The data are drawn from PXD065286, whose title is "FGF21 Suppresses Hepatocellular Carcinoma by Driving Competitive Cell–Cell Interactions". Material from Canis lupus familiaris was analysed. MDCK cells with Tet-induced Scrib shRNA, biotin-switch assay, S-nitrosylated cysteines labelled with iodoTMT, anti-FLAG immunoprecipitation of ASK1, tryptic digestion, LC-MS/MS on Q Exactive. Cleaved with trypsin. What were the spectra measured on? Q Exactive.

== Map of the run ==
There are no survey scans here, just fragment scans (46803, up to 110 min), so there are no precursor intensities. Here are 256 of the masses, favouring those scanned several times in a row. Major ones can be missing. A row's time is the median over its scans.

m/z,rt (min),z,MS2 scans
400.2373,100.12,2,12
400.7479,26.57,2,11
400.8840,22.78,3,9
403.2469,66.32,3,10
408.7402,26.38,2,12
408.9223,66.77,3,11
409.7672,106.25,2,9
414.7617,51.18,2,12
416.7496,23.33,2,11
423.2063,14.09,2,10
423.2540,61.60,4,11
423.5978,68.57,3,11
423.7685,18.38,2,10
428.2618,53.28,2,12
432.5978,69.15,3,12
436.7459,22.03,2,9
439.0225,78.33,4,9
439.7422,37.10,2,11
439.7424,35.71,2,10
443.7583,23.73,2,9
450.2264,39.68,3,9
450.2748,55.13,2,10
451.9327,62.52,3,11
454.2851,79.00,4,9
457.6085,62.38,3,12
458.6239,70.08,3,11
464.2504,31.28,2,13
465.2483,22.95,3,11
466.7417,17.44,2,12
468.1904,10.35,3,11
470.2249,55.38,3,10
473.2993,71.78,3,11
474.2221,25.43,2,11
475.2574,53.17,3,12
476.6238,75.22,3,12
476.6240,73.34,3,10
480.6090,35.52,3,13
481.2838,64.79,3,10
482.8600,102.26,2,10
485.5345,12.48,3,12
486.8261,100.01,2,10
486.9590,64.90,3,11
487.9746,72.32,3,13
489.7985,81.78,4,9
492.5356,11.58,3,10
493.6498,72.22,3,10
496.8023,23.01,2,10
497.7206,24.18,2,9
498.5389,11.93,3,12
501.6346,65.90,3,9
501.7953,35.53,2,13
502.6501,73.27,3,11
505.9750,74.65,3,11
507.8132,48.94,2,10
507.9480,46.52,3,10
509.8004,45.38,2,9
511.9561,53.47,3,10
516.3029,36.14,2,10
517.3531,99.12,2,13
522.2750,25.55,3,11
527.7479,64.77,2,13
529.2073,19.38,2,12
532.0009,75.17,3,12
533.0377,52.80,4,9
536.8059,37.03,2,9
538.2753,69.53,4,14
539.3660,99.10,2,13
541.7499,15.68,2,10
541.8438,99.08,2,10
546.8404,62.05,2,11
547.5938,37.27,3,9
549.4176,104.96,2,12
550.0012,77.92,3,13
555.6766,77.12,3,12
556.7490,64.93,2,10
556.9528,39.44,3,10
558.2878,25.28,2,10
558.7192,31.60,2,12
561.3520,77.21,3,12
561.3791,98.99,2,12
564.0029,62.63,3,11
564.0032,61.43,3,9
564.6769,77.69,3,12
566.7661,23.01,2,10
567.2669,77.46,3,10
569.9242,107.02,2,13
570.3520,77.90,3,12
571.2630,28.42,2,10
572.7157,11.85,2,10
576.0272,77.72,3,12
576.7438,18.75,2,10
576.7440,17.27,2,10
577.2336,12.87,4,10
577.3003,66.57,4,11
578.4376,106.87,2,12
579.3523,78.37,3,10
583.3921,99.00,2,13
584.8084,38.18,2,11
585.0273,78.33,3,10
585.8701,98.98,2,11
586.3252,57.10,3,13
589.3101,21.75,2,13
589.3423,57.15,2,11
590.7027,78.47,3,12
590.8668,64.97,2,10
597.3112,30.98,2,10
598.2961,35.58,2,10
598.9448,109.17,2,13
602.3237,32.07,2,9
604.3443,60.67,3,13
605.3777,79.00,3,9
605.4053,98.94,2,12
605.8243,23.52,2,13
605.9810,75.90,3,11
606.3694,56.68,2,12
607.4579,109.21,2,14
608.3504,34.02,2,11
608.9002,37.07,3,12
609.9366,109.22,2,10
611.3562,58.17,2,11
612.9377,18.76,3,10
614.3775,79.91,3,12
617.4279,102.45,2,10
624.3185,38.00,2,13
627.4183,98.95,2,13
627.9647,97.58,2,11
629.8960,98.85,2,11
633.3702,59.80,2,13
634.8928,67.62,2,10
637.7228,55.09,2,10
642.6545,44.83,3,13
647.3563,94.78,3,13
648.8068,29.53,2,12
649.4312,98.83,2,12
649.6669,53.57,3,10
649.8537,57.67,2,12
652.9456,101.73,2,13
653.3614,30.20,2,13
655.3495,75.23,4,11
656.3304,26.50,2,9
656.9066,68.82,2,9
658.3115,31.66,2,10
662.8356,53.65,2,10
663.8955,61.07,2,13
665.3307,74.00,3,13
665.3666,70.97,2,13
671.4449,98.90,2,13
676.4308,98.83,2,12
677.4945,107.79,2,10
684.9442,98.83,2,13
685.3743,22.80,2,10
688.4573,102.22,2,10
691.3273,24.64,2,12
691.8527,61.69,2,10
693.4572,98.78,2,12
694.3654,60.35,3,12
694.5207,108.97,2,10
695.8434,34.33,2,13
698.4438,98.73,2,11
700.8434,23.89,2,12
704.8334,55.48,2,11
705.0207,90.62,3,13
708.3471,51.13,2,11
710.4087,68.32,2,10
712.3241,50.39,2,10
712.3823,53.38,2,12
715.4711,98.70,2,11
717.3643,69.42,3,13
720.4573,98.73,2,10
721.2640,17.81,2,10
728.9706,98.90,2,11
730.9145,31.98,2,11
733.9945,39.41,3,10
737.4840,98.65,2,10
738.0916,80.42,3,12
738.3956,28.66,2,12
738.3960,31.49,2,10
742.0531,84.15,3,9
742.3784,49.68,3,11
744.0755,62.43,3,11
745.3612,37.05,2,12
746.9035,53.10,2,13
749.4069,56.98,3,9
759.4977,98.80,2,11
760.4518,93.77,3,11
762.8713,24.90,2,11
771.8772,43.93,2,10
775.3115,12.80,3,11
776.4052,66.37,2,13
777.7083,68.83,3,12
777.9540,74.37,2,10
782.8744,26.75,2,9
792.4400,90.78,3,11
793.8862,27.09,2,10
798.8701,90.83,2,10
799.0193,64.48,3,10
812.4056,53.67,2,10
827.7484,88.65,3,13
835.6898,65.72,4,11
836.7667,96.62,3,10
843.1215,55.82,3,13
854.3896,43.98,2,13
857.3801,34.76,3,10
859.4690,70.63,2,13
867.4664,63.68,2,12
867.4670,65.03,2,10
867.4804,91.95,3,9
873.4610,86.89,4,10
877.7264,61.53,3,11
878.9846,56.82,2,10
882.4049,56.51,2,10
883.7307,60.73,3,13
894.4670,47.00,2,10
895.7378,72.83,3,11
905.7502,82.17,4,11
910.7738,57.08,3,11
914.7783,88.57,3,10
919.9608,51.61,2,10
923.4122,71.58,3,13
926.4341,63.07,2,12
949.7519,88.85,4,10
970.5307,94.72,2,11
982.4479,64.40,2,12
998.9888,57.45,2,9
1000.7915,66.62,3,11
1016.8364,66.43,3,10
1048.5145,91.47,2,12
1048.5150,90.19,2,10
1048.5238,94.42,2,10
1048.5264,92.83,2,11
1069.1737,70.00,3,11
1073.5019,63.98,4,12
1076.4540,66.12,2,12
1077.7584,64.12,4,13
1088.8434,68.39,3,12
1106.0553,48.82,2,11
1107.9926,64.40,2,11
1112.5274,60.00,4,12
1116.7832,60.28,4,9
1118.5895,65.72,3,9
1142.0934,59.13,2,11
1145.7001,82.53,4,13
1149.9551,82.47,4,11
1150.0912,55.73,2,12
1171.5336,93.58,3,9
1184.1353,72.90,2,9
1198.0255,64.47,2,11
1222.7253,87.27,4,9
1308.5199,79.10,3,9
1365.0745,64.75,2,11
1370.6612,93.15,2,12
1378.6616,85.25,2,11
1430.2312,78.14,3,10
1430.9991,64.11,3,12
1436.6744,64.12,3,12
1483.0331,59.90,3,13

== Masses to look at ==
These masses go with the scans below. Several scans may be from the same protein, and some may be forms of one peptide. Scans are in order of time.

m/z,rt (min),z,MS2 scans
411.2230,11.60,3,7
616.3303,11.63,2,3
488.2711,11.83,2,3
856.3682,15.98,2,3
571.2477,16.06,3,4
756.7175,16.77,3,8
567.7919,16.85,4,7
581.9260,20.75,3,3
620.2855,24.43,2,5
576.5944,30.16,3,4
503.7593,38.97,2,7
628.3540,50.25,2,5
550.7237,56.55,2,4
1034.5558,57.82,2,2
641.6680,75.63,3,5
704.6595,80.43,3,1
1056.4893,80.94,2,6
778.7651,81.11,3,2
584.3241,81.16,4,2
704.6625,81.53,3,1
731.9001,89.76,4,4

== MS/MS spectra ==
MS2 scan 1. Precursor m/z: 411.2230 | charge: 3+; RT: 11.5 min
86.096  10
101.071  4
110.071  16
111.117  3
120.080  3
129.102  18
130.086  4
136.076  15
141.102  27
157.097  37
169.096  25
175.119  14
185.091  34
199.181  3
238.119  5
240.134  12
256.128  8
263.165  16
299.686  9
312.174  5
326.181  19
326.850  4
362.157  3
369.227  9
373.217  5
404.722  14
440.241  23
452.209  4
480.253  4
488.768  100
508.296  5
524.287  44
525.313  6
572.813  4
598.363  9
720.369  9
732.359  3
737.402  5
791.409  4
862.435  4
Match: SPAPAAPDRPPR, 0.99
Source protein: Cytoplasmic 60S subunit biogenesis factor ZNF622 (ZNF622, A0A8P0THT0)
Peaks accounted for:
141.10  int(PA-CO)
157.10  a2
169.10  int(PA)
175.12  y1
185.09  b2
238.12  b3-H2O
240.13  int(APA)
256.13  b3
263.17  y4 2+
326.18  y9 3+
369.23  y3
404.72  y7 2+
440.24  y8 2+
452.21  int(PAAPD)
480.25  y9-NH3 2+
488.77  y9 2+
508.30  y4-NH3
524.29  y10 2+
572.81  y11 2+
720.37  y6-NH3
737.40  y6
791.41  y7-NH3

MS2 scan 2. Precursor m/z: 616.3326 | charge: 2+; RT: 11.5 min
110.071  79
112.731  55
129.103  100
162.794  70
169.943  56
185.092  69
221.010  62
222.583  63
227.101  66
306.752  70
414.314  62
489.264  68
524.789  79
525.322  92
Match: SPAPAAPDRPPR, 0.60
Source protein: Cytoplasmic 60S subunit biogenesis factor ZNF622 (ZNF622, A0A8P0THT0), if the peptide is right
Peaks accounted for:
185.09  b2
525.32  y4

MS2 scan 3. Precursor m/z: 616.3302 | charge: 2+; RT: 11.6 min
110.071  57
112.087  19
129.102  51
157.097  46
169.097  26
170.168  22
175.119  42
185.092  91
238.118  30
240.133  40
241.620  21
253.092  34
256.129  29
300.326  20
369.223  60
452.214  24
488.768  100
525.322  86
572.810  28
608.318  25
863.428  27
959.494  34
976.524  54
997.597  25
The same neutral mass as scan 1, in a different charge state and at about the same time. Recurring here: that scan's b2, b3, y1, y3, y9 2+ and y11 2+.
Match: SPAPAAPDRPPR, 0.99
Source protein: Cytoplasmic 60S subunit biogenesis factor ZNF622 (ZNF622, A0A8P0THT0)
Peaks accounted for:
112.09  immonium R-NH3
157.10  a2
169.10  int(PA)
175.12  y1
185.09  b2
238.12  b3-H2O
240.13  int(APA)
256.13  b3
369.22  y3
452.21  int(PAAPD)
488.77  y9 2+
525.32  y4
572.81  y11 2+
863.43  b9
959.49  y9-NH3
976.52  y9

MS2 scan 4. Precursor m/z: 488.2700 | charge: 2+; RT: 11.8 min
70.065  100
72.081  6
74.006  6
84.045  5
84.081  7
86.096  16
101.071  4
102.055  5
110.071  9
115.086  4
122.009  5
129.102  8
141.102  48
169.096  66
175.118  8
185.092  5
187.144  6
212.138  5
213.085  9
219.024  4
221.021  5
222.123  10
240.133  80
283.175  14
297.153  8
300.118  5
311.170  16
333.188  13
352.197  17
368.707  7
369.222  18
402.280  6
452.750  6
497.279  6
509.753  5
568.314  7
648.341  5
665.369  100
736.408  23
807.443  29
Match: APAAPAQPPR, 0.99
Source protein: Cytoplasmic 60S subunit biogenesis factor ZNF622 (ZNF622, A0A8P0THT0)
Peaks accounted for:
70.07  immonium P
84.05  immonium Q-NH3
101.07  immonium Q
141.10  a2
169.10  b2
175.12  y1
212.14  a3
222.12  b3-H2O
240.13  b3
283.18  a4
297.15  int(PAQ)
311.17  b4
333.19  y6 2+
352.20  y3-NH3
368.71  y7 2+
369.22  y3
452.75  y9 2+
497.28  y4
568.31  y5
648.34  y6-NH3
665.37  y6
736.41  y7
807.44  y8

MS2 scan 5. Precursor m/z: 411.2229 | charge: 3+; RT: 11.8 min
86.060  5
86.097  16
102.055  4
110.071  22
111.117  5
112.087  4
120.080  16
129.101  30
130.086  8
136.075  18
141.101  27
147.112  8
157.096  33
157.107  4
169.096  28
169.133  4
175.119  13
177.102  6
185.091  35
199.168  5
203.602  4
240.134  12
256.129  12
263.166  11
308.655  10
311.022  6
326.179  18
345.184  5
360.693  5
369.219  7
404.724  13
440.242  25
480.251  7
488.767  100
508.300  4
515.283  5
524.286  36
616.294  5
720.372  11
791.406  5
Same precursor as scan 1 and at about the same time. The peaks in common include scan 1's y1, y3, y4 2+, y7 2+, y8 2+, y9 2+, y9 3+ and y10 2+.
Match: SPAPAAPDRPPR, 0.99
Source protein: Cytoplasmic 60S subunit biogenesis factor ZNF622 (ZNF622, A0A8P0THT0)
Peaks accounted for:
112.09  immonium R-NH3
141.10  int(PA-CO)
157.10  a2
157.11  y1-H2O
169.10  int(PA)
175.12  y1
185.09  b2
240.13  int(APA)
256.13  b3
263.17  y4 2+
326.18  y9 3+
360.69  y6-NH3 2+
369.22  y3
404.72  y7 2+
440.24  y8 2+
480.25  y9-NH3 2+
488.77  y9 2+
508.30  y4-NH3
515.28  y10-H2O 2+
524.29  y10 2+
720.37  y6-NH3
791.41  y7-NH3

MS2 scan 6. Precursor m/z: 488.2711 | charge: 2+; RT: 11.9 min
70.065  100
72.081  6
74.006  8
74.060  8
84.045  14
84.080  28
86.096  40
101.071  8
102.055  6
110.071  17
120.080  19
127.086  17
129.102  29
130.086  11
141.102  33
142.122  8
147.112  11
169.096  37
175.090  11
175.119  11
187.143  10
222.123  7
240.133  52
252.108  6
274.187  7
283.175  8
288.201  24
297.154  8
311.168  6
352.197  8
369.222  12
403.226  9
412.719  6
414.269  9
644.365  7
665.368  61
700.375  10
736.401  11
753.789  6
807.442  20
The same precursor as scan 4 and at about the same time. The peaks in common include that scan's b2, b3, b4, y1, y3, y6, y7 and y8.
Match: APAAPAQPPR, 0.99
Source protein: Cytoplasmic 60S subunit biogenesis factor ZNF622 (ZNF622, A0A8P0THT0)
Peaks accounted for:
70.07  immonium P
84.05  immonium Q-NH3
101.07  immonium Q
141.10  a2
169.10  b2
175.12  y1
222.12  b3-H2O
240.13  b3
283.18  a4
297.15  int(PAQ)
311.17  b4
352.20  y3-NH3
369.22  y3
665.37  y6
736.40  y7
807.44  y8

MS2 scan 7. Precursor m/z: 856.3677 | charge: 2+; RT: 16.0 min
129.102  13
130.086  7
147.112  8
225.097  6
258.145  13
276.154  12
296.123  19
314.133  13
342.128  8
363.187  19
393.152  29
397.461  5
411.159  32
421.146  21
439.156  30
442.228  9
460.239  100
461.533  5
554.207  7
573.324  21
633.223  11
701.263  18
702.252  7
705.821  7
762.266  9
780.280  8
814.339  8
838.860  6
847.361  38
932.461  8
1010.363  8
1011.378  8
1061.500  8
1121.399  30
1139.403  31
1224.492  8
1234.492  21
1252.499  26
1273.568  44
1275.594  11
Match: EGDHPDETEELPSEK, 0.99
Source protein: Cytoplasmic 60S subunit biogenesis factor ZNF622 (ZNF622, A0A8P0THT0)
Peaks accounted for:
129.10  y1-H2O
130.09  y1-NH3
147.11  y1
258.15  y2-H2O
276.15  y2
296.12  int(PSE-H2O)
314.13  int(PSE)
342.13  int(PDE)
363.19  y3
411.16  a4
421.15  b4-H2O
439.16  b4
442.23  y4-H2O
460.24  y4
573.32  y5
633.22  b6-H2O
701.26  int(PDETEE)
705.82  y12 2+
762.27  b7-H2O
780.28  b7
847.36  parent-H2O 2+
932.46  y8
1010.36  b9
1061.50  y9
1121.40  b10-H2O
1139.40  b10
1224.49  a11
1234.49  b11-H2O
1252.50  b11
1273.57  y11

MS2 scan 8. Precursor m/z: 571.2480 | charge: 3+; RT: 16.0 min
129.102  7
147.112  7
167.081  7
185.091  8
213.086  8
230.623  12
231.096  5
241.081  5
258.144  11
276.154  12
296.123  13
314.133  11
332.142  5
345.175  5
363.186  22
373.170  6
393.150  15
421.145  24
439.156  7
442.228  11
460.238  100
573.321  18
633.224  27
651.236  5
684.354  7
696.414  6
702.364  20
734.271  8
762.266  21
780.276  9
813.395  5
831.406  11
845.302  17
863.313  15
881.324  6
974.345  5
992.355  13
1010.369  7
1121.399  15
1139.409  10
The same neutral mass as scan 7, at another charge and at about the same time. The peaks in common include scan 7's b7, b9, b10, y1, y2, y3, y4 and y5.
Match: EGDHPDETEELPSEK, 0.99
Source protein: Cytoplasmic 60S subunit biogenesis factor ZNF622 (ZNF622, A0A8P0THT0)
Peaks accounted for:
129.10  y1-H2O
147.11  y1
167.08  int(PS-H2O)
185.09  int(PS)
213.09  int(PD)
230.62  y4 2+
231.10  int(ET)
258.14  y2-H2O
276.15  y2
296.12  int(PSE-H2O)
314.13  int(PSE)
345.18  y3-H2O
363.19  y3
421.15  b4-H2O
439.16  b4
442.23  y4-H2O
460.24  y4
573.32  y5
633.22  b6-H2O
651.24  b6
684.35  y6-H2O
702.36  y6
762.27  b7-H2O
780.28  b7
813.40  y7-H2O
831.41  y7
863.31  b8-H2O
881.32  b8
992.36  b9-H2O
1010.37  b9
1121.40  b10-H2O
1139.41  b10

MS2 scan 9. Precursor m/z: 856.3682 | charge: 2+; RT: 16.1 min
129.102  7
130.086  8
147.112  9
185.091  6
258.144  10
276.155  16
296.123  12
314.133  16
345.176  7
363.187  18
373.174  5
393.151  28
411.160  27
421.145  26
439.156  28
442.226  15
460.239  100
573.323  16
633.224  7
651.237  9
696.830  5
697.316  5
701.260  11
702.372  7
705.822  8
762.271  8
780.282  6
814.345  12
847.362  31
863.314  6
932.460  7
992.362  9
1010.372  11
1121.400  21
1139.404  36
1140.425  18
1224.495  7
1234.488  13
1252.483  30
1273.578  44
Same neutral mass as scan 8, at another charge and at about the same time. Shared peaks include that scan's b9, b10, y1, y2, y3, y4, y5 and y6.
Match: EGDHPDETEELPSEK, 0.99
Source protein: Cytoplasmic 60S subunit biogenesis factor ZNF622 (ZNF622, A0A8P0THT0)
Peaks accounted for:
129.10  y1-H2O
130.09  y1-NH3
147.11  y1
185.09  int(PS)
258.14  y2-H2O
276.16  y2
296.12  int(PSE-H2O)
314.13  int(PSE)
345.18  y3-H2O
363.19  y3
411.16  a4
421.15  b4-H2O
439.16  b4
442.23  y4-H2O
460.24  y4
573.32  y5
633.22  b6-H2O
651.24  b6
697.32  y12-NH3 2+
701.26  int(PDETEE)
702.37  y6
705.82  y12 2+
762.27  b7-H2O
780.28  b7
847.36  parent-H2O 2+
863.31  b8-H2O
932.46  y8
992.36  b9-H2O
1010.37  b9
1121.40  b10-H2O
1139.40  b10
1224.50  a11
1234.49  b11-H2O
1252.48  b11
1273.58  y11

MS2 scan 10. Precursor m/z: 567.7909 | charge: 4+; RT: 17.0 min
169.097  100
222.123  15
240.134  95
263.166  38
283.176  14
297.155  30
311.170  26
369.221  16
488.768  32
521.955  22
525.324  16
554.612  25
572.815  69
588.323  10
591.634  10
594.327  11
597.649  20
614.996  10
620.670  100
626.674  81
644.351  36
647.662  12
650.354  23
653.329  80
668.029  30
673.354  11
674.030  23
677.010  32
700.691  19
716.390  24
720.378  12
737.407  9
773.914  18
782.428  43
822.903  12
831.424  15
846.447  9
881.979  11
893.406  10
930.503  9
Relative to scan 1, this peptide measures about 1036.49 Da heavier. Shared peaks include scan 1's y3, y4 2+, y6, y9 2+ and y11 2+.
Match: APAAPAQPPRS[+79.9663]PAPAAPDRPPR, 0.95
Source protein: Cytoplasmic 60S subunit biogenesis factor ZNF622 (ZNF622, A0A8P0THT0)
Peaks accounted for:
169.10  b2
222.12  b3-H2O
240.13  b3
263.17  y4 2+
283.18  a4
297.16  int(PAQ)
311.17  b4
369.22  y3
488.77  y9 2+
525.32  y4
554.61  y15 3+
572.82  y11 2+
653.33  y18 3+
677.01  y19 3+
700.69  y20 3+
720.38  y6-NH3
737.41  y6
782.43  y15-H3PO4 2+
822.90  y15-NH3 2+
831.42  y15 2+
846.45  y16-H3PO4 2+
881.98  y17-H3PO4 2+
930.50  y18-H3PO4 2+

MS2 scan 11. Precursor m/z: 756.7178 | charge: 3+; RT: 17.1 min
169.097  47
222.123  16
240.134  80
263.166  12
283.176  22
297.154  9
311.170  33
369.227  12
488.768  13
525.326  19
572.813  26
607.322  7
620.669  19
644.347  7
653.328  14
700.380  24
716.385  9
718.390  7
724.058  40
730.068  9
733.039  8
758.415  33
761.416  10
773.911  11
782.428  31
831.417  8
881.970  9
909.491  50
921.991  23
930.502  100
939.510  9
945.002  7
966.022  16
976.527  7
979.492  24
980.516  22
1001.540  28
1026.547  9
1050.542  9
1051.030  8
Same neutral mass as scan 10, in a different charge state and at about the same time. Recurring here: that scan's b3, b4, y3, y4, y4 2+, y9 2+, y11 2+ and y15 2+.
Match: APAAPAQPPRS[+79.9663]PAPAAPDRPPR, 0.60
Source protein: Cytoplasmic 60S subunit biogenesis factor ZNF622 (ZNF622, A0A8P0THT0), if the peptide is right
Peaks accounted for:
169.10  b2
222.12  b3-H2O
240.13  b3
263.17  y4 2+
283.18  a4
297.15  int(PAQ)
311.17  b4
369.23  y3
488.77  y9 2+
525.33  y4
572.81  y11 2+
607.32  b7
724.06  parent-H3PO4 3+
733.04  y21 3+
782.43  y15-H3PO4 2+
831.42  y15 2+
881.97  y17-H3PO4 2+
930.50  y18-H3PO4 2+
939.51  b10-H2O
966.02  y19-H3PO4 2+
976.53  y9
979.49  y18 2+
1001.54  y20-H3PO4 2+
1026.55  b11-H3PO4
1050.54  y20 2+

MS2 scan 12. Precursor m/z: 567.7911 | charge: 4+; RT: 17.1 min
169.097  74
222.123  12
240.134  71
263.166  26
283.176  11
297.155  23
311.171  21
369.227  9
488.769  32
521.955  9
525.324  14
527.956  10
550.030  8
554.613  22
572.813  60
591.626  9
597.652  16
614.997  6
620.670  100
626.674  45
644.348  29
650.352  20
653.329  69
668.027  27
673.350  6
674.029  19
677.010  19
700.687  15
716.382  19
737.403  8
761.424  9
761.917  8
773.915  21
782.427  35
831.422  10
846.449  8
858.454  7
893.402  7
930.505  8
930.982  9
The same precursor as scan 10 and at about the same time. Recurring here: scan 10's y6, y9 2+, y11 2+, y15 2+, y15 3+, y18 3+, y19 3+ and y20 3+.
Match: APAAPAQPPRS[+79.9663]PAPAAPDRPPR, 0.95
Source protein: Cytoplasmic 60S subunit biogenesis factor ZNF622 (ZNF622, A0A8P0THT0)
Peaks accounted for:
169.10  b2
222.12  b3-H2O
240.13  b3
263.17  y4 2+
283.18  a4
297.16  int(PAQ)
311.17  b4
369.23  y3
488.77  y9 2+
525.32  y4
550.03  y21 4+
554.61  y15 3+
572.81  y11 2+
653.33  y18 3+
677.01  y19 3+
700.69  y20 3+
737.40  y6
782.43  y15-H3PO4 2+
831.42  y15 2+
846.45  y16-H3PO4 2+
930.51  y18-H3PO4 2+

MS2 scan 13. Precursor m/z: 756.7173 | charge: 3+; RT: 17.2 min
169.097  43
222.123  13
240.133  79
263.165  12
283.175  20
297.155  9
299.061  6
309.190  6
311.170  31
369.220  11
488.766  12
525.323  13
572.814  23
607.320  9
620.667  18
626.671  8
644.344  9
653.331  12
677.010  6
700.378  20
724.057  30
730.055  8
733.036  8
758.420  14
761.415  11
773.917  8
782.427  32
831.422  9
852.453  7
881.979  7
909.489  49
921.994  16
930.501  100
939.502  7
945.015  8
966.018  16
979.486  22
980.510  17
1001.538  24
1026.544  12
The same neutral mass as scan 10, in a different charge state and at about the same time. Shared peaks include that scan's b4, y3, y4, y4 2+, y9 2+, y11 2+, y15 2+ and y19 3+.
Match: APAAPAQPPRS[+79.9663]PAPAAPDRPPR, 0.65
Source protein: Cytoplasmic 60S subunit biogenesis factor ZNF622 (ZNF622, A0A8P0THT0), if the peptide is right
Peaks accounted for:
169.10  b2
222.12  b3-H2O
240.13  b3
263.17  y4 2+
283.18  a4
297.16  int(PAQ)
311.17  b4
369.22  y3
488.77  y9 2+
525.32  y4
572.81  y11 2+
607.32  b7
677.01  y19 3+
724.06  parent-H3PO4 3+
733.04  y21 3+
782.43  y15-H3PO4 2+
831.42  y15 2+
881.98  y17-H3PO4 2+
930.50  y18-H3PO4 2+
939.50  b10-H2O
966.02  y19-H3PO4 2+
979.49  y18 2+
1001.54  y20-H3PO4 2+
1026.54  b11-H3PO4

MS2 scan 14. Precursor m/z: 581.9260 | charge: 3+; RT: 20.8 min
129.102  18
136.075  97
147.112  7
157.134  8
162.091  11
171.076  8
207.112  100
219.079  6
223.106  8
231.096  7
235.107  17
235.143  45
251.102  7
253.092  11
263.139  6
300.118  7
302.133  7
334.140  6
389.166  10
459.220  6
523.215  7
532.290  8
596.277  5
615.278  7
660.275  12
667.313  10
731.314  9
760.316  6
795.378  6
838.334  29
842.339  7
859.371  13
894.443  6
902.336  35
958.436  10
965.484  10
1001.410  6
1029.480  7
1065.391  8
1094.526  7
Match: SFYSTEAVQAHM[+15.9949]NDK, 0.99
Source protein: Cytoplasmic 60S subunit biogenesis factor ZNF622 (ZNF622, A0A8P0THT0)
Peaks accounted for:
129.10  y1-H2O
136.08  immonium Y
147.11  y1
207.11  a2
223.11  int(YS-CO)
231.10  int(TE)
235.11  b2
251.10  int(YS)
302.13  int(TEA)
389.17  int(STEA)
459.22  y4-CH4SO
523.22  y4
596.28  y5-CH4SO
660.28  y5
667.31  y6-CH4SO
731.31  y6
795.38  y7-CH4SO
842.34  y7-NH3
859.37  y7
894.44  y8-CH4SO
958.44  y8
965.48  y9-CH4SO
1029.48  y9
1094.53  y10-CH4SO

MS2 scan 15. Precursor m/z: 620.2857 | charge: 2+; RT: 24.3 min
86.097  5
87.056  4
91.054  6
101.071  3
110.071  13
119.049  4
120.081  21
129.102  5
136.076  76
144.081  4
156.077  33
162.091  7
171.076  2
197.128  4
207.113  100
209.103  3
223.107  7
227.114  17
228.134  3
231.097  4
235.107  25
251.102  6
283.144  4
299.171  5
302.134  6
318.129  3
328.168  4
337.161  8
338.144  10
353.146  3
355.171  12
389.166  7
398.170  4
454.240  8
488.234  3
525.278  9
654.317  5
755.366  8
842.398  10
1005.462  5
Compared with scan 14, the neutral mass is about 504.20 Da lighter. Recurring here: that scan's b2. Shifted by that mass: that scan's y5 to 156.08 (y1 here), y6 to 227.11 (y2 here), y7 to 355.17 (y3 here), y8 to 454.24 (y4 here), y9 to 525.28 (y5 here).
Match: SFYSTEAVQAH, 0.99
Source protein: Cytoplasmic 60S subunit biogenesis factor ZNF622 (ZNF622, A0A8P0THT0)
Peaks accounted for:
101.07  immonium Q
110.07  immonium H
120.08  immonium F
136.08  immonium Y
156.08  y1
207.11  a2
209.10  y2-H2O
223.11  int(YS-CO)
227.11  y2
228.13  int(VQ)
231.10  int(TE)
235.11  b2
251.10  int(YS)
299.17  int(AVQ)
302.13  int(TEA)
318.13  int(STE)
337.16  y3-H2O
338.14  y3-NH3
355.17  y3
389.17  int(STEA)
398.17  b3
454.24  y4
525.28  y5
654.32  y6
755.37  y7
842.40  y8
1005.46  y9

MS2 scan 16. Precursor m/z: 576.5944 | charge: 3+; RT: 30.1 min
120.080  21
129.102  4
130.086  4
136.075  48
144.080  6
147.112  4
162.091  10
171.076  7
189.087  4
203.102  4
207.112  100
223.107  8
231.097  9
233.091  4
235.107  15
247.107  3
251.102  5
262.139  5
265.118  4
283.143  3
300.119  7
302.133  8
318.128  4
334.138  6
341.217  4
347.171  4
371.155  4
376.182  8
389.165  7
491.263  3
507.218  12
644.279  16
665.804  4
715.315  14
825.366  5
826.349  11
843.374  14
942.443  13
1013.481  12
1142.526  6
Relative to scan 14, the neutral mass is about 15.99 Da lighter. The peaks in common include that scan's b2 and y1. Shifted by that mass: scan 14's y4 to 507.22, y5 to 644.28, y6 to 715.32, y7 to 843.37, y8 to 942.44.
Match: SFYSTEAVQAHMNDK, 0.99
Source protein: Cytoplasmic 60S subunit biogenesis factor ZNF622 (ZNF622, A0A8P0THT0)
Peaks accounted for:
120.08  immonium F
129.10  y1-H2O
130.09  y1-NH3
136.08  immonium Y
147.11  y1
171.08  int(ST-H2O)
189.09  int(ST)
203.10  int(TE-CO)
207.11  a2
223.11  int(YS-CO)
231.10  int(TE)
233.09  int(YS-H2O)
235.11  b2
251.10  int(YS)
262.14  y2
300.12  int(STE-H2O)
302.13  int(TEA)
318.13  int(STE)
376.18  y3
389.17  int(STEA)
507.22  y4
644.28  y5
665.80  y12 2+
715.32  y6
825.37  y7-H2O
826.35  y7-NH3
843.37  y7
942.44  y8
1013.48  y9
1142.53  y10

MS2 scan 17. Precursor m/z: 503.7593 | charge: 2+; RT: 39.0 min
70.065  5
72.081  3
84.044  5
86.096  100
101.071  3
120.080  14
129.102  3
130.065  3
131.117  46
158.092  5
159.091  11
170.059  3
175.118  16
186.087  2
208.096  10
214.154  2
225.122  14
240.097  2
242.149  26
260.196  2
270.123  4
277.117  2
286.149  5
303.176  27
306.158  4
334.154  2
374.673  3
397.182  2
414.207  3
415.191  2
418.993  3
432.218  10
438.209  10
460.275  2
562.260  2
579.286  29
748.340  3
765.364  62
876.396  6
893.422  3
Match: LQWFEQR, 0.99
Source protein: Cytoplasmic 60S subunit biogenesis factor ZNF622 (ZNF622, A0A8P0THT0)
Peaks accounted for:
84.04  immonium E-H2O
86.10  immonium L/I
101.07  immonium Q
120.08  immonium F
158.09  y1-NH3
159.09  immonium W
175.12  y1
214.15  a2
225.12  b2-NH3
242.15  b2
277.12  int(FE)
286.15  y2-NH3
303.18  y2
306.16  int(WF-CO)
334.15  int(WF)
374.67  y5-NH3 2+
414.21  y3-H2O
415.19  y3-NH3
432.22  y3
438.21  y6-H2O 2+
562.26  y4-NH3
579.29  y4
748.34  y5-NH3
765.36  y5
876.40  y6-NH3
893.42  y6

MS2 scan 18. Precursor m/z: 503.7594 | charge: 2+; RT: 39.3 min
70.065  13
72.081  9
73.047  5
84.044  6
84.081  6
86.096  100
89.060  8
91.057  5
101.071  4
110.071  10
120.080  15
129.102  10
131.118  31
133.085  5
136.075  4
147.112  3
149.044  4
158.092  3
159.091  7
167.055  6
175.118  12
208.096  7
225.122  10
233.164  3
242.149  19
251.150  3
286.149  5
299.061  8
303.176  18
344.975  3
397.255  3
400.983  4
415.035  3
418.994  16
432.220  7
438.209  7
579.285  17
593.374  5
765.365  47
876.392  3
Same precursor as scan 17 and at about the same time. The peaks in common include that scan's b2, y1, y2, y3, y4 and y5.
Match: LQWFEQR, 0.99
Source protein: Cytoplasmic 60S subunit biogenesis factor ZNF622 (ZNF622, A0A8P0THT0)
Peaks accounted for:
84.04  immonium E-H2O
86.10  immonium L/I
101.07  immonium Q
120.08  immonium F
158.09  y1-NH3
159.09  immonium W
175.12  y1
225.12  b2-NH3
242.15  b2
286.15  y2-NH3
303.18  y2
432.22  y3
438.21  y6-H2O 2+
579.29  y4
765.37  y5
876.39  y6-NH3

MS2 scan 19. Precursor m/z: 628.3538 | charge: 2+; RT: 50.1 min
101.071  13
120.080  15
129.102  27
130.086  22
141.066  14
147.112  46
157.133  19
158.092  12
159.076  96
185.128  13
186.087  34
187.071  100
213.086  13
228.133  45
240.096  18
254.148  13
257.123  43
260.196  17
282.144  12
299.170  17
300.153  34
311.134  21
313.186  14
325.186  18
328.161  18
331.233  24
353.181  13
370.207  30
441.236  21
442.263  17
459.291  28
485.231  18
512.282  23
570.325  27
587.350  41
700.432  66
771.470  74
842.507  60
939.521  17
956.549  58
Match: DALNAAIQQAIK, 0.99
Source protein: Cytoplasmic 60S subunit biogenesis factor ZNF622 (ZNF622, A0A8P0THT0)
Peaks accounted for:
101.07  immonium Q
129.10  y1-H2O
130.09  y1-NH3
147.11  y1
157.13  int(AL-CO)
158.09  int(NA-CO)
159.08  a2
185.13  int(AL)
186.09  int(NA)
187.07  b2
228.13  int(LN)
257.12  int(QQ)
260.20  y2
282.14  b3-H2O
299.17  int(ALN)
300.15  b3
313.19  int(AIQ)
328.16  int(QQA)
331.23  y3
370.21  int(IQQ)
442.26  y4-NH3
459.29  y4
485.23  b5
570.33  y5-NH3
587.35  y5
700.43  y6
771.47  y7
842.51  y8
939.52  y9-NH3
956.55  y9

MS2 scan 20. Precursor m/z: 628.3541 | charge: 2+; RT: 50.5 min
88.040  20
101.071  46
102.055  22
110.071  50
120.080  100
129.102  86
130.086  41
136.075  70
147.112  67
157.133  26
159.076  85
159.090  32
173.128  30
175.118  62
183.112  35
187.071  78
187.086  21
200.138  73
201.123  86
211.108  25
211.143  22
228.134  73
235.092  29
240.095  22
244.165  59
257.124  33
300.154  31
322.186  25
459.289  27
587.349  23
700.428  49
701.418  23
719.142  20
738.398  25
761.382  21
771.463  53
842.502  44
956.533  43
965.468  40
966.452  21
The same precursor as scan 19 and at about the same time. The peaks in common include scan 19's b3, y1, y4, y5, y6, y7, y8 and y9.
Match: DALNAAIQQAIK, 0.99
Source protein: Cytoplasmic 60S subunit biogenesis factor ZNF622 (ZNF622, A0A8P0THT0)
Peaks accounted for:
88.04  a1
101.07  immonium Q
129.10  y1-H2O
130.09  y1-NH3
147.11  y1
159.08  a2
187.07  b2
257.12  int(NAA)
300.15  b3
459.29  y4
587.35  y5
700.43  y6
771.46  y7
842.50  y8
956.53  y9

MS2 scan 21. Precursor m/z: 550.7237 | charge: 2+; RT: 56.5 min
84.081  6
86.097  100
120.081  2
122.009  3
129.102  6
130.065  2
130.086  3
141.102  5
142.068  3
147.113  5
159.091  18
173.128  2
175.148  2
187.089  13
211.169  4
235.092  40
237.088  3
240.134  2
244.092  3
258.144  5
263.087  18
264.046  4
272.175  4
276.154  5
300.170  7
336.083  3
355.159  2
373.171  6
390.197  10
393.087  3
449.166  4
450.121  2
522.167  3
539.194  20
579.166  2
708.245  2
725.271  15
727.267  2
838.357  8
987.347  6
Match: IC[+45.9877]LWC[+45.9877]NEK, 0.90
Source protein: Cytoplasmic 60S subunit biogenesis factor ZNF622 (ZNF622, A0A8P0THT0)
Peaks accounted for:
84.08  immonium K-NH3
86.10  immonium L/I
129.10  y1-H2O
130.09  y1-NH3
147.11  y1
159.09  immonium W
235.09  a2
244.09  int(NE)
258.14  y2-H2O
263.09  b2
264.05  int(C[+45.9877]N)
272.18  int(LW-CO)
276.15  y2
300.17  int(LW)
336.08  int(WC[+45.9877])
373.17  y3-NH3
390.20  y3
393.09  int(C[+45.9877]NE)
449.17  int(C[+45.9877]LW)
522.17  y4-NH3
539.19  y4
579.17  int(WC[+45.9877]NE)
708.25  y5-NH3
725.27  y5
838.36  y6
987.35  y7

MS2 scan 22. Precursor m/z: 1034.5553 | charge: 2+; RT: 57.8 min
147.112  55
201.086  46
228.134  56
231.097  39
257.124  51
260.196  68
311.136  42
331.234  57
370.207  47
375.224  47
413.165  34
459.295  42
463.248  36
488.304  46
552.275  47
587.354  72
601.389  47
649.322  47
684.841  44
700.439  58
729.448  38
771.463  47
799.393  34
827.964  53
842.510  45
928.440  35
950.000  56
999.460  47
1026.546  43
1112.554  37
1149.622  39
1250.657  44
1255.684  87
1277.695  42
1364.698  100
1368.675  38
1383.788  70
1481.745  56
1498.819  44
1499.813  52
Compared with scan 20, the neutral mass is about 812.40 Da heavier. The peaks in common include scan 20's y1, y4, y5, y6, y7 and y8. Shifted by that mass: scan 20's b2 to 999.46 (b11 here), b3 to 1112.55 (b12 here).
Match: GLGADGVDKDALNAAIQQAIK, 0.99
Source protein: Cytoplasmic 60S subunit biogenesis factor ZNF622 (ZNF622, A0A8P0THT0)
Peaks accounted for:
147.11  y1
228.13  b3
257.12  int(QQ)
260.20  y2
331.23  y3
370.21  int(IQQ)
459.30  y4
552.28  b7-H2O
587.35  y5
649.32  b14 2+
684.84  b15 2+
700.44  y6
771.46  y7
827.96  y16 2+
842.51  y8
928.44  b10
999.46  b11
1112.55  b12
1255.68  y12
1368.68  b15
1383.79  y13
1481.75  b16
1498.82  y14
1499.81  y14 13C

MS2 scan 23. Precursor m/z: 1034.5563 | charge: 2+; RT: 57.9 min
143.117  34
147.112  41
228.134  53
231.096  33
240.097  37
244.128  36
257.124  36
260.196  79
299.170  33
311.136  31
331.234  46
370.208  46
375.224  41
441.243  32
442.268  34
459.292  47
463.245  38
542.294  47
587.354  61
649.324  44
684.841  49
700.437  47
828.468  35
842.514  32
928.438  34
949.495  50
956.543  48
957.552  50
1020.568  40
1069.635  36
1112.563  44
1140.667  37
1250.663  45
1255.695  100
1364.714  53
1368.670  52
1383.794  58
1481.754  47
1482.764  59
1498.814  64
Same precursor as scan 22 and at about the same time. Shared peaks include that scan's y3, y4, y5, y6, y8, y12, y13 and y14.
Match: GLGADGVDKDALNAAIQQAIK, 0.99
Source protein: Cytoplasmic 60S subunit biogenesis factor ZNF622 (ZNF622, A0A8P0THT0)
Peaks accounted for:
143.12  a2
147.11  y1
228.13  b3
244.13  int(DK)
257.12  int(QQ)
260.20  y2
299.17  b4
331.23  y3
370.21  int(IQQ)
441.24  int(AIQQ)
442.27  y4-NH3
459.29  y4
587.35  y5
649.32  b14 2+
684.84  b15 2+
700.44  y6
842.51  y8
928.44  b10
949.50  y19 2+
956.54  y9
957.55  y9 13C
1069.64  y10
1112.56  b12
1140.67  y11
1255.70  y12
1368.67  b15
1383.79  y13
1481.75  b16
1482.76  b16 13C
1498.81  y14

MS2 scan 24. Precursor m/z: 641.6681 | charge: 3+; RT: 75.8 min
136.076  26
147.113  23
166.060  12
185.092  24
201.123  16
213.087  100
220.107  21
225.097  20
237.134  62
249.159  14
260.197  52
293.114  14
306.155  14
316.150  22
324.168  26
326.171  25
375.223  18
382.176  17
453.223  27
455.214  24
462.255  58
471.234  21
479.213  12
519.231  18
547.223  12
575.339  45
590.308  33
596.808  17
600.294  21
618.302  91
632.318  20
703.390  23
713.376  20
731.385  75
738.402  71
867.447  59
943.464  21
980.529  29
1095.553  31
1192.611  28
Match: VHSFFIPDIEYLSDLK, 0.99
Source protein: Cytoplasmic 60S subunit biogenesis factor ZNF622 (ZNF622, A0A8P0THT0)
Peaks accounted for:
136.08  immonium Y
147.11  y1
185.09  int(PD-CO)
201.12  int(LS)
213.09  int(PD)
225.10  int(HS)
237.13  b2
260.20  y2
293.11  int(EY)
306.16  b3-H2O
316.15  int(LSD)
324.17  b3
326.17  int(IPD)
375.22  y3
382.18  int(SFF)
453.22  b4-H2O
455.21  int(PDIE)
462.26  y4
471.23  b4
479.21  int(YLSD)
519.23  int(HSFF)
575.34  y5
590.31  a5
596.81  y10 2+
600.29  b5-H2O
618.30  b5
703.39  a6
713.38  b6-H2O
731.39  b6
738.40  y6
867.45  y7
943.46  b8
980.53  y8
1095.55  y9
1192.61  y10

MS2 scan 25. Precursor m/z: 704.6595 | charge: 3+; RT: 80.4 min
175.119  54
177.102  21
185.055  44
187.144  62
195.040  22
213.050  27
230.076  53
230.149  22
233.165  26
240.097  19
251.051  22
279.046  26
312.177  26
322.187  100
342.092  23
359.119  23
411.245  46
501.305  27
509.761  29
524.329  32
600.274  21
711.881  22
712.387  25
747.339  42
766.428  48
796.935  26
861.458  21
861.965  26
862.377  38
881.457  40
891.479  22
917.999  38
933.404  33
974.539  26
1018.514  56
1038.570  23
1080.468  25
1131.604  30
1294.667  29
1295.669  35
Match: LFTDGNAALEFADFYDFR, 0.90
Source protein: Cytoplasmic 60S subunit biogenesis factor ZNF622 (ZNF622, A0A8P0THT0)
Peaks accounted for:
175.12  y1
233.17  a2
322.19  y2
600.27  y4
747.34  y5
862.38  y6
933.40  y7
1080.47  y8

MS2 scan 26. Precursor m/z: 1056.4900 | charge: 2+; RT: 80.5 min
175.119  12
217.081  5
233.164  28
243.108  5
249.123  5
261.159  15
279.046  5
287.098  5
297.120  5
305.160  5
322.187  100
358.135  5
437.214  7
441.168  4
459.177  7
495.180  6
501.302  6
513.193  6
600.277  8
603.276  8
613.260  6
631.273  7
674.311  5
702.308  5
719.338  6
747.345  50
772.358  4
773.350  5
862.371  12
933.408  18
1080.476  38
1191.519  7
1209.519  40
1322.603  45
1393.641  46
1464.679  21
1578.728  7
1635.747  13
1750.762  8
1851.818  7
The same neutral mass as scan 25, at another charge and at about the same time. Shared peaks include that scan's y1, y2, y4, y5, y6, y7 and y8.
Match: LFTDGNAALEFADFYDFR, 0.99
Source protein: Cytoplasmic 60S subunit biogenesis factor ZNF622 (ZNF622, A0A8P0THT0)
Peaks accounted for:
175.12  y1
217.08  int(TD)
233.16  a2
243.11  int(GNA)
249.12  int(FT)
261.16  b2
287.10  int(DGN)
305.16  y2-NH3
322.19  y2
358.14  int(DGNA)
437.21  y3
600.28  y4
631.27  b6-NH3
702.31  b7-NH3
719.34  b7
747.35  y5
772.36  b8-H2O
773.35  b8-NH3
862.37  y6
933.41  y7
1080.48  y8
1191.52  y9-H2O
1209.52  y9
1322.60  y10
1393.64  y11
1464.68  y12
1578.73  y13
1635.75  y14
1750.76  y15
1851.82  y16

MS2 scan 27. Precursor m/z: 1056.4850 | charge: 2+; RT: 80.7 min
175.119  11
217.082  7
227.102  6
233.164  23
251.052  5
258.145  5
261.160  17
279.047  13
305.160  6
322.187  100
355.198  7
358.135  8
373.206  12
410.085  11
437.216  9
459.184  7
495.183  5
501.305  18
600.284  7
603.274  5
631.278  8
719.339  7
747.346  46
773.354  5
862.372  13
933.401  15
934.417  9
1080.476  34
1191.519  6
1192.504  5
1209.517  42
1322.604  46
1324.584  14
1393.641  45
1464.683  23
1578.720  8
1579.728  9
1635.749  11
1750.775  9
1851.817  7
Same neutral mass as scan 25, in a different charge state and at about the same time. Recurring here: that scan's y1, y2, y5, y6, y7 and y8.
Match: LFTDGNAALEFADFYDFR, 0.99
Source protein: Cytoplasmic 60S subunit biogenesis factor ZNF622 (ZNF622, A0A8P0THT0)
Peaks accounted for:
175.12  y1
217.08  int(TD)
233.16  a2
261.16  b2
305.16  y2-NH3
322.19  y2
358.14  int(DGNA)
437.22  y3
631.28  b6-NH3
719.34  b7
747.35  y5
862.37  y6
933.40  y7
1080.48  y8
1191.52  y9-H2O
1192.50  y9-NH3
1209.52  y9
1322.60  y10
1393.64  y11
1464.68  y12
1578.72  y13
1579.73  y13 13C
1635.75  y14
1750.78  y15
1851.82  y16

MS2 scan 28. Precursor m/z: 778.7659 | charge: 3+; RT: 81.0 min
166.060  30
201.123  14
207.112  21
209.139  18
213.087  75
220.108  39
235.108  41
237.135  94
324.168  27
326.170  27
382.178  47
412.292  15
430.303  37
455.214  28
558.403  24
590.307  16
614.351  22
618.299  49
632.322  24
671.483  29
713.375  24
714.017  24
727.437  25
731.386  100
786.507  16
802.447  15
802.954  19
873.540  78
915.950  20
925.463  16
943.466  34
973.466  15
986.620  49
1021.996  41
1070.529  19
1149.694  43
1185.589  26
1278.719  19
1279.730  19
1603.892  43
Compared with scan 24, the neutral mass is about 411.29 Da heavier. The peaks in common include that scan's b2, b3, b5, b6 and b8. Shifted by that mass: that scan's y1 to 558.40 (y5 here), y2 to 671.48 (y6 here), y3 to 786.51 (y7 here), y4 to 873.54 (y8 here), y5 to 986.62 (y9 here).
Match: VHSFFIPDIEYLSDLKGLIK, 0.99
Source protein: Cytoplasmic 60S subunit biogenesis factor ZNF622 (ZNF622, A0A8P0THT0)
Peaks accounted for:
201.12  int(LS)
207.11  int(SF-CO)
209.14  a2
213.09  int(PD)
235.11  int(SF)
237.14  b2
324.17  b3
326.17  int(IPD)
382.18  int(SFF)
412.29  y4-H2O
430.30  y4
455.21  int(PDIE)
558.40  y5
590.31  a5
618.30  b5
671.48  y6
713.38  b6-H2O
731.39  b6
786.51  y7
802.45  y14 2+
802.95  y14 2+ 13C
873.54  y8
925.46  b8-H2O
943.47  b8
986.62  y9
1149.69  y10
1185.59  b10
1278.72  y11
1279.73  y11 13C
1603.89  y14

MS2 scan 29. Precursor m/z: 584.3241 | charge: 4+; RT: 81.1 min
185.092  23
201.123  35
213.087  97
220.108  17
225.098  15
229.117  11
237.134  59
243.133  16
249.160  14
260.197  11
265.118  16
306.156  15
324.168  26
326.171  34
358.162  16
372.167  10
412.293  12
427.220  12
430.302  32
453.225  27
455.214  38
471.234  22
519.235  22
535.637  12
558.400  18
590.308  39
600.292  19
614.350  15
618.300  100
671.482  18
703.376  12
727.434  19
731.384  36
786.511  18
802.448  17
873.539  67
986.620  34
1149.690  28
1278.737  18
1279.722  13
The same neutral mass as scan 28, at another charge and at about the same time. Shared peaks include that scan's y5, y6, y7, y8, y9, y10, y11 and y14 2+.
Match: VHSFFIPDIEYLSDLKGLIK, 0.99
Source protein: Cytoplasmic 60S subunit biogenesis factor ZNF622 (ZNF622, A0A8P0THT0)
Peaks accounted for:
185.09  int(PD-CO)
201.12  int(LS)
213.09  int(PD)
225.10  int(HS)
229.12  int(DI)
237.13  b2
243.13  int(IE)
260.20  y2
306.16  b3-H2O
324.17  b3
326.17  int(IPD)
358.16  int(DIE)
372.17  int(HSF)
412.29  y4-H2O
430.30  y4
453.23  b4-H2O
455.21  int(PDIE)
471.23  b4
519.24  int(HSFF)
558.40  y5
590.31  a5
600.29  b5-H2O
618.30  b5
671.48  y6
731.38  b6
786.51  y7
802.45  y14 2+
873.54  y8
986.62  y9
1149.69  y10
1278.74  y11

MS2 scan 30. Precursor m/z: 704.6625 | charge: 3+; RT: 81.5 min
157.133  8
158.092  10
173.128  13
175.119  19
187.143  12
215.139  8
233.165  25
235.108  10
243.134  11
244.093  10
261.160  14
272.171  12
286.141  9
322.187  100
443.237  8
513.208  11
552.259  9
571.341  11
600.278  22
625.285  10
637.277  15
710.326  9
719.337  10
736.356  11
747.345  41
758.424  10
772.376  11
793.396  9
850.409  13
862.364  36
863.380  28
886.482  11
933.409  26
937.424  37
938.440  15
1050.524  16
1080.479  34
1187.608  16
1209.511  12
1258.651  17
Same neutral mass as scan 26, in a different charge state. Shared peaks include scan 26's b7, y1, y2, y4, y5, y7, y8 and y9.
Match: LFTDGNAALEFADFYDFR, 0.99
Source protein: Cytoplasmic 60S subunit biogenesis factor ZNF622 (ZNF622, A0A8P0THT0)
Peaks accounted for:
158.09  y1-NH3
175.12  y1
215.14  int(LE-CO)
233.17  a2
243.13  int(LE)
261.16  b2
322.19  y2
600.28  y4
719.34  b7
747.35  y5
933.41  y7
1080.48  y8
1209.51  y9

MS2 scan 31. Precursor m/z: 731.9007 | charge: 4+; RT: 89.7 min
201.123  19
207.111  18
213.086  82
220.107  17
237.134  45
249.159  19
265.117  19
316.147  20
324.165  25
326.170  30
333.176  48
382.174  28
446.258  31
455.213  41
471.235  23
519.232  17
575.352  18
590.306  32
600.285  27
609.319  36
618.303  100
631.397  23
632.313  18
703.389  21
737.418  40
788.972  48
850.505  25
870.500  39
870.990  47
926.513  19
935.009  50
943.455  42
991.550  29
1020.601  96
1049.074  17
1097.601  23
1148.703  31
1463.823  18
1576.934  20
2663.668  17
Compared with scan 28, the neutral mass is about 590.30 Da heavier. The peaks in common include that scan's b2, b3, b5 and b8. Shifted by that mass, divided by the ion's charge: that scan's y4 to 1020.60 (y9 here), y5 to 1148.70 (y10 here), y8 to 1463.82 (y13 here), y9 to 1576.93 (y14 here), y14 2+ to 1097.60 (y19 2+ here).
Match: VHSFFIPDIEYLSDLKGLIKYLGEK, 0.99
Source protein: Cytoplasmic 60S subunit biogenesis factor ZNF622 (ZNF622, A0A8P0THT0)
Peaks accounted for:
201.12  int(LS)
213.09  int(PD)
237.13  b2
316.15  y3-NH3
324.17  b3
326.17  int(IPD)
333.18  y3
382.17  int(SFF)
446.26  y4
455.21  int(PDIE)
471.24  b4
519.23  int(HSFF)
590.31  a5
600.29  b5-H2O
609.32  y5
618.30  b5
631.40  y11 2+
737.42  y6
788.97  y14 2+
850.51  y7
870.50  y15 2+
926.51  y16-NH3 2+
935.01  y16 2+
943.46  b8
991.55  y17 2+
1020.60  y9
1049.07  y18 2+
1097.60  y19 2+
1148.70  y10
1463.82  y13
1576.93  y14

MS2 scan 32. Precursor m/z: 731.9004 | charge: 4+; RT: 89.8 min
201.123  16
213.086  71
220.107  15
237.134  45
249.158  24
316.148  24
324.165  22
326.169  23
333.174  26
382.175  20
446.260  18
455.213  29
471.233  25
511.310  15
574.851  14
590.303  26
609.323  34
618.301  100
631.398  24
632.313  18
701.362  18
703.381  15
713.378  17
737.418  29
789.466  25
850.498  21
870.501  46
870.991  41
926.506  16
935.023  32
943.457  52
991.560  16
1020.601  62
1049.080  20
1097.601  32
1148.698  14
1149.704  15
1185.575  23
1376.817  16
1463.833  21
Same precursor as scan 31 and at about the same time. Recurring here: scan 31's y10, y11 2+, y13, y15 2+, y16 2+, y17 2+, y18 2+ and y19 2+.
Match: VHSFFIPDIEYLSDLKGLIKYLGEK, 0.99
Source protein: Cytoplasmic 60S subunit biogenesis factor ZNF622 (ZNF622, A0A8P0THT0)
Peaks accounted for:
201.12  int(LS)
213.09  int(PD)
237.13  b2
316.15  y3-NH3
324.17  b3
326.17  int(IPD)
333.17  y3
382.18  int(SFF)
446.26  y4
455.21  int(PDIE)
471.23  b4
574.85  y10 2+
590.30  a5
609.32  y5
618.30  b5
631.40  y11 2+
713.38  b6-H2O
737.42  y6
850.50  y7
870.50  y15 2+
926.51  y16-NH3 2+
935.02  y16 2+
943.46  b8
991.56  y17 2+
1020.60  y9
1049.08  y18 2+
1097.60  y19 2+
1148.70  y10
1149.70  y10 13C
1185.58  b10
1376.82  y12
1463.83  y13

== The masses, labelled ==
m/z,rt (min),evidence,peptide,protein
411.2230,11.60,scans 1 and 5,SPAPAAPDRPPR,ZNF622
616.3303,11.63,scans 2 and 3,SPAPAAPDRPPR,ZNF622
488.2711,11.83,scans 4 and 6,APAAPAQPPR,ZNF622
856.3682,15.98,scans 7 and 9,EGDHPDETEELPSEK,ZNF622
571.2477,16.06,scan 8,EGDHPDETEELPSEK,ZNF622
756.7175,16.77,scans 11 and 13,APAAPAQPPRS[+79.9663]PAPAAPDRPPR (uncertain),"ZNF622, if the peptide is right"
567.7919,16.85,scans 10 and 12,APAAPAQPPRS[+79.9663]PAPAAPDRPPR,ZNF622
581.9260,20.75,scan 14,SFYSTEAVQAHM[+15.9949]NDK,ZNF622
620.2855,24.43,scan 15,SFYSTEAVQAH,ZNF622
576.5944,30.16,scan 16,SFYSTEAVQAHMNDK,ZNF622
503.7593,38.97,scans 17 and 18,LQWFEQR,ZNF622
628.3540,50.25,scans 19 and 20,DALNAAIQQAIK,ZNF622
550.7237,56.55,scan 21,IC[+45.9877]LWC[+45.9877]NEK,ZNF622
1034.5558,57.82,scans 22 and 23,GLGADGVDKDALNAAIQQAIK,ZNF622
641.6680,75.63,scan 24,VHSFFIPDIEYLSDLK,ZNF622
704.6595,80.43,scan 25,LFTDGNAALEFADFYDFR,ZNF622
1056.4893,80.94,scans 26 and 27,LFTDGNAALEFADFYDFR,ZNF622
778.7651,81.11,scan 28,VHSFFIPDIEYLSDLKGLIK,ZNF622
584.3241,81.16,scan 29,VHSFFIPDIEYLSDLKGLIK,ZNF622
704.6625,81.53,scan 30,LFTDGNAALEFADFYDFR,ZNF622
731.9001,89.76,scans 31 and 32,VHSFFIPDIEYLSDLKGLIKYLGEK,ZNF622

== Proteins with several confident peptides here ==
- Scans 1, 3, 4, 5, 6, 7, 8, 9, 10, 12, 14, 15, 16, 17, 18, 19, 20, 21, 22, 23, 24, 25, 26, 27, 28, 29, 30, 31 and 32: 14 peptides of Cytoplasmic 60S subunit biogenesis factor ZNF622 (ZNF622, A0A8P0THT0). These scans cover residues 117-137, 147-175, 334-358, 364-371, 374-388, 393-410 and 418-432 of its 579 residues. Scans 2, 11 and 13 may belong here too.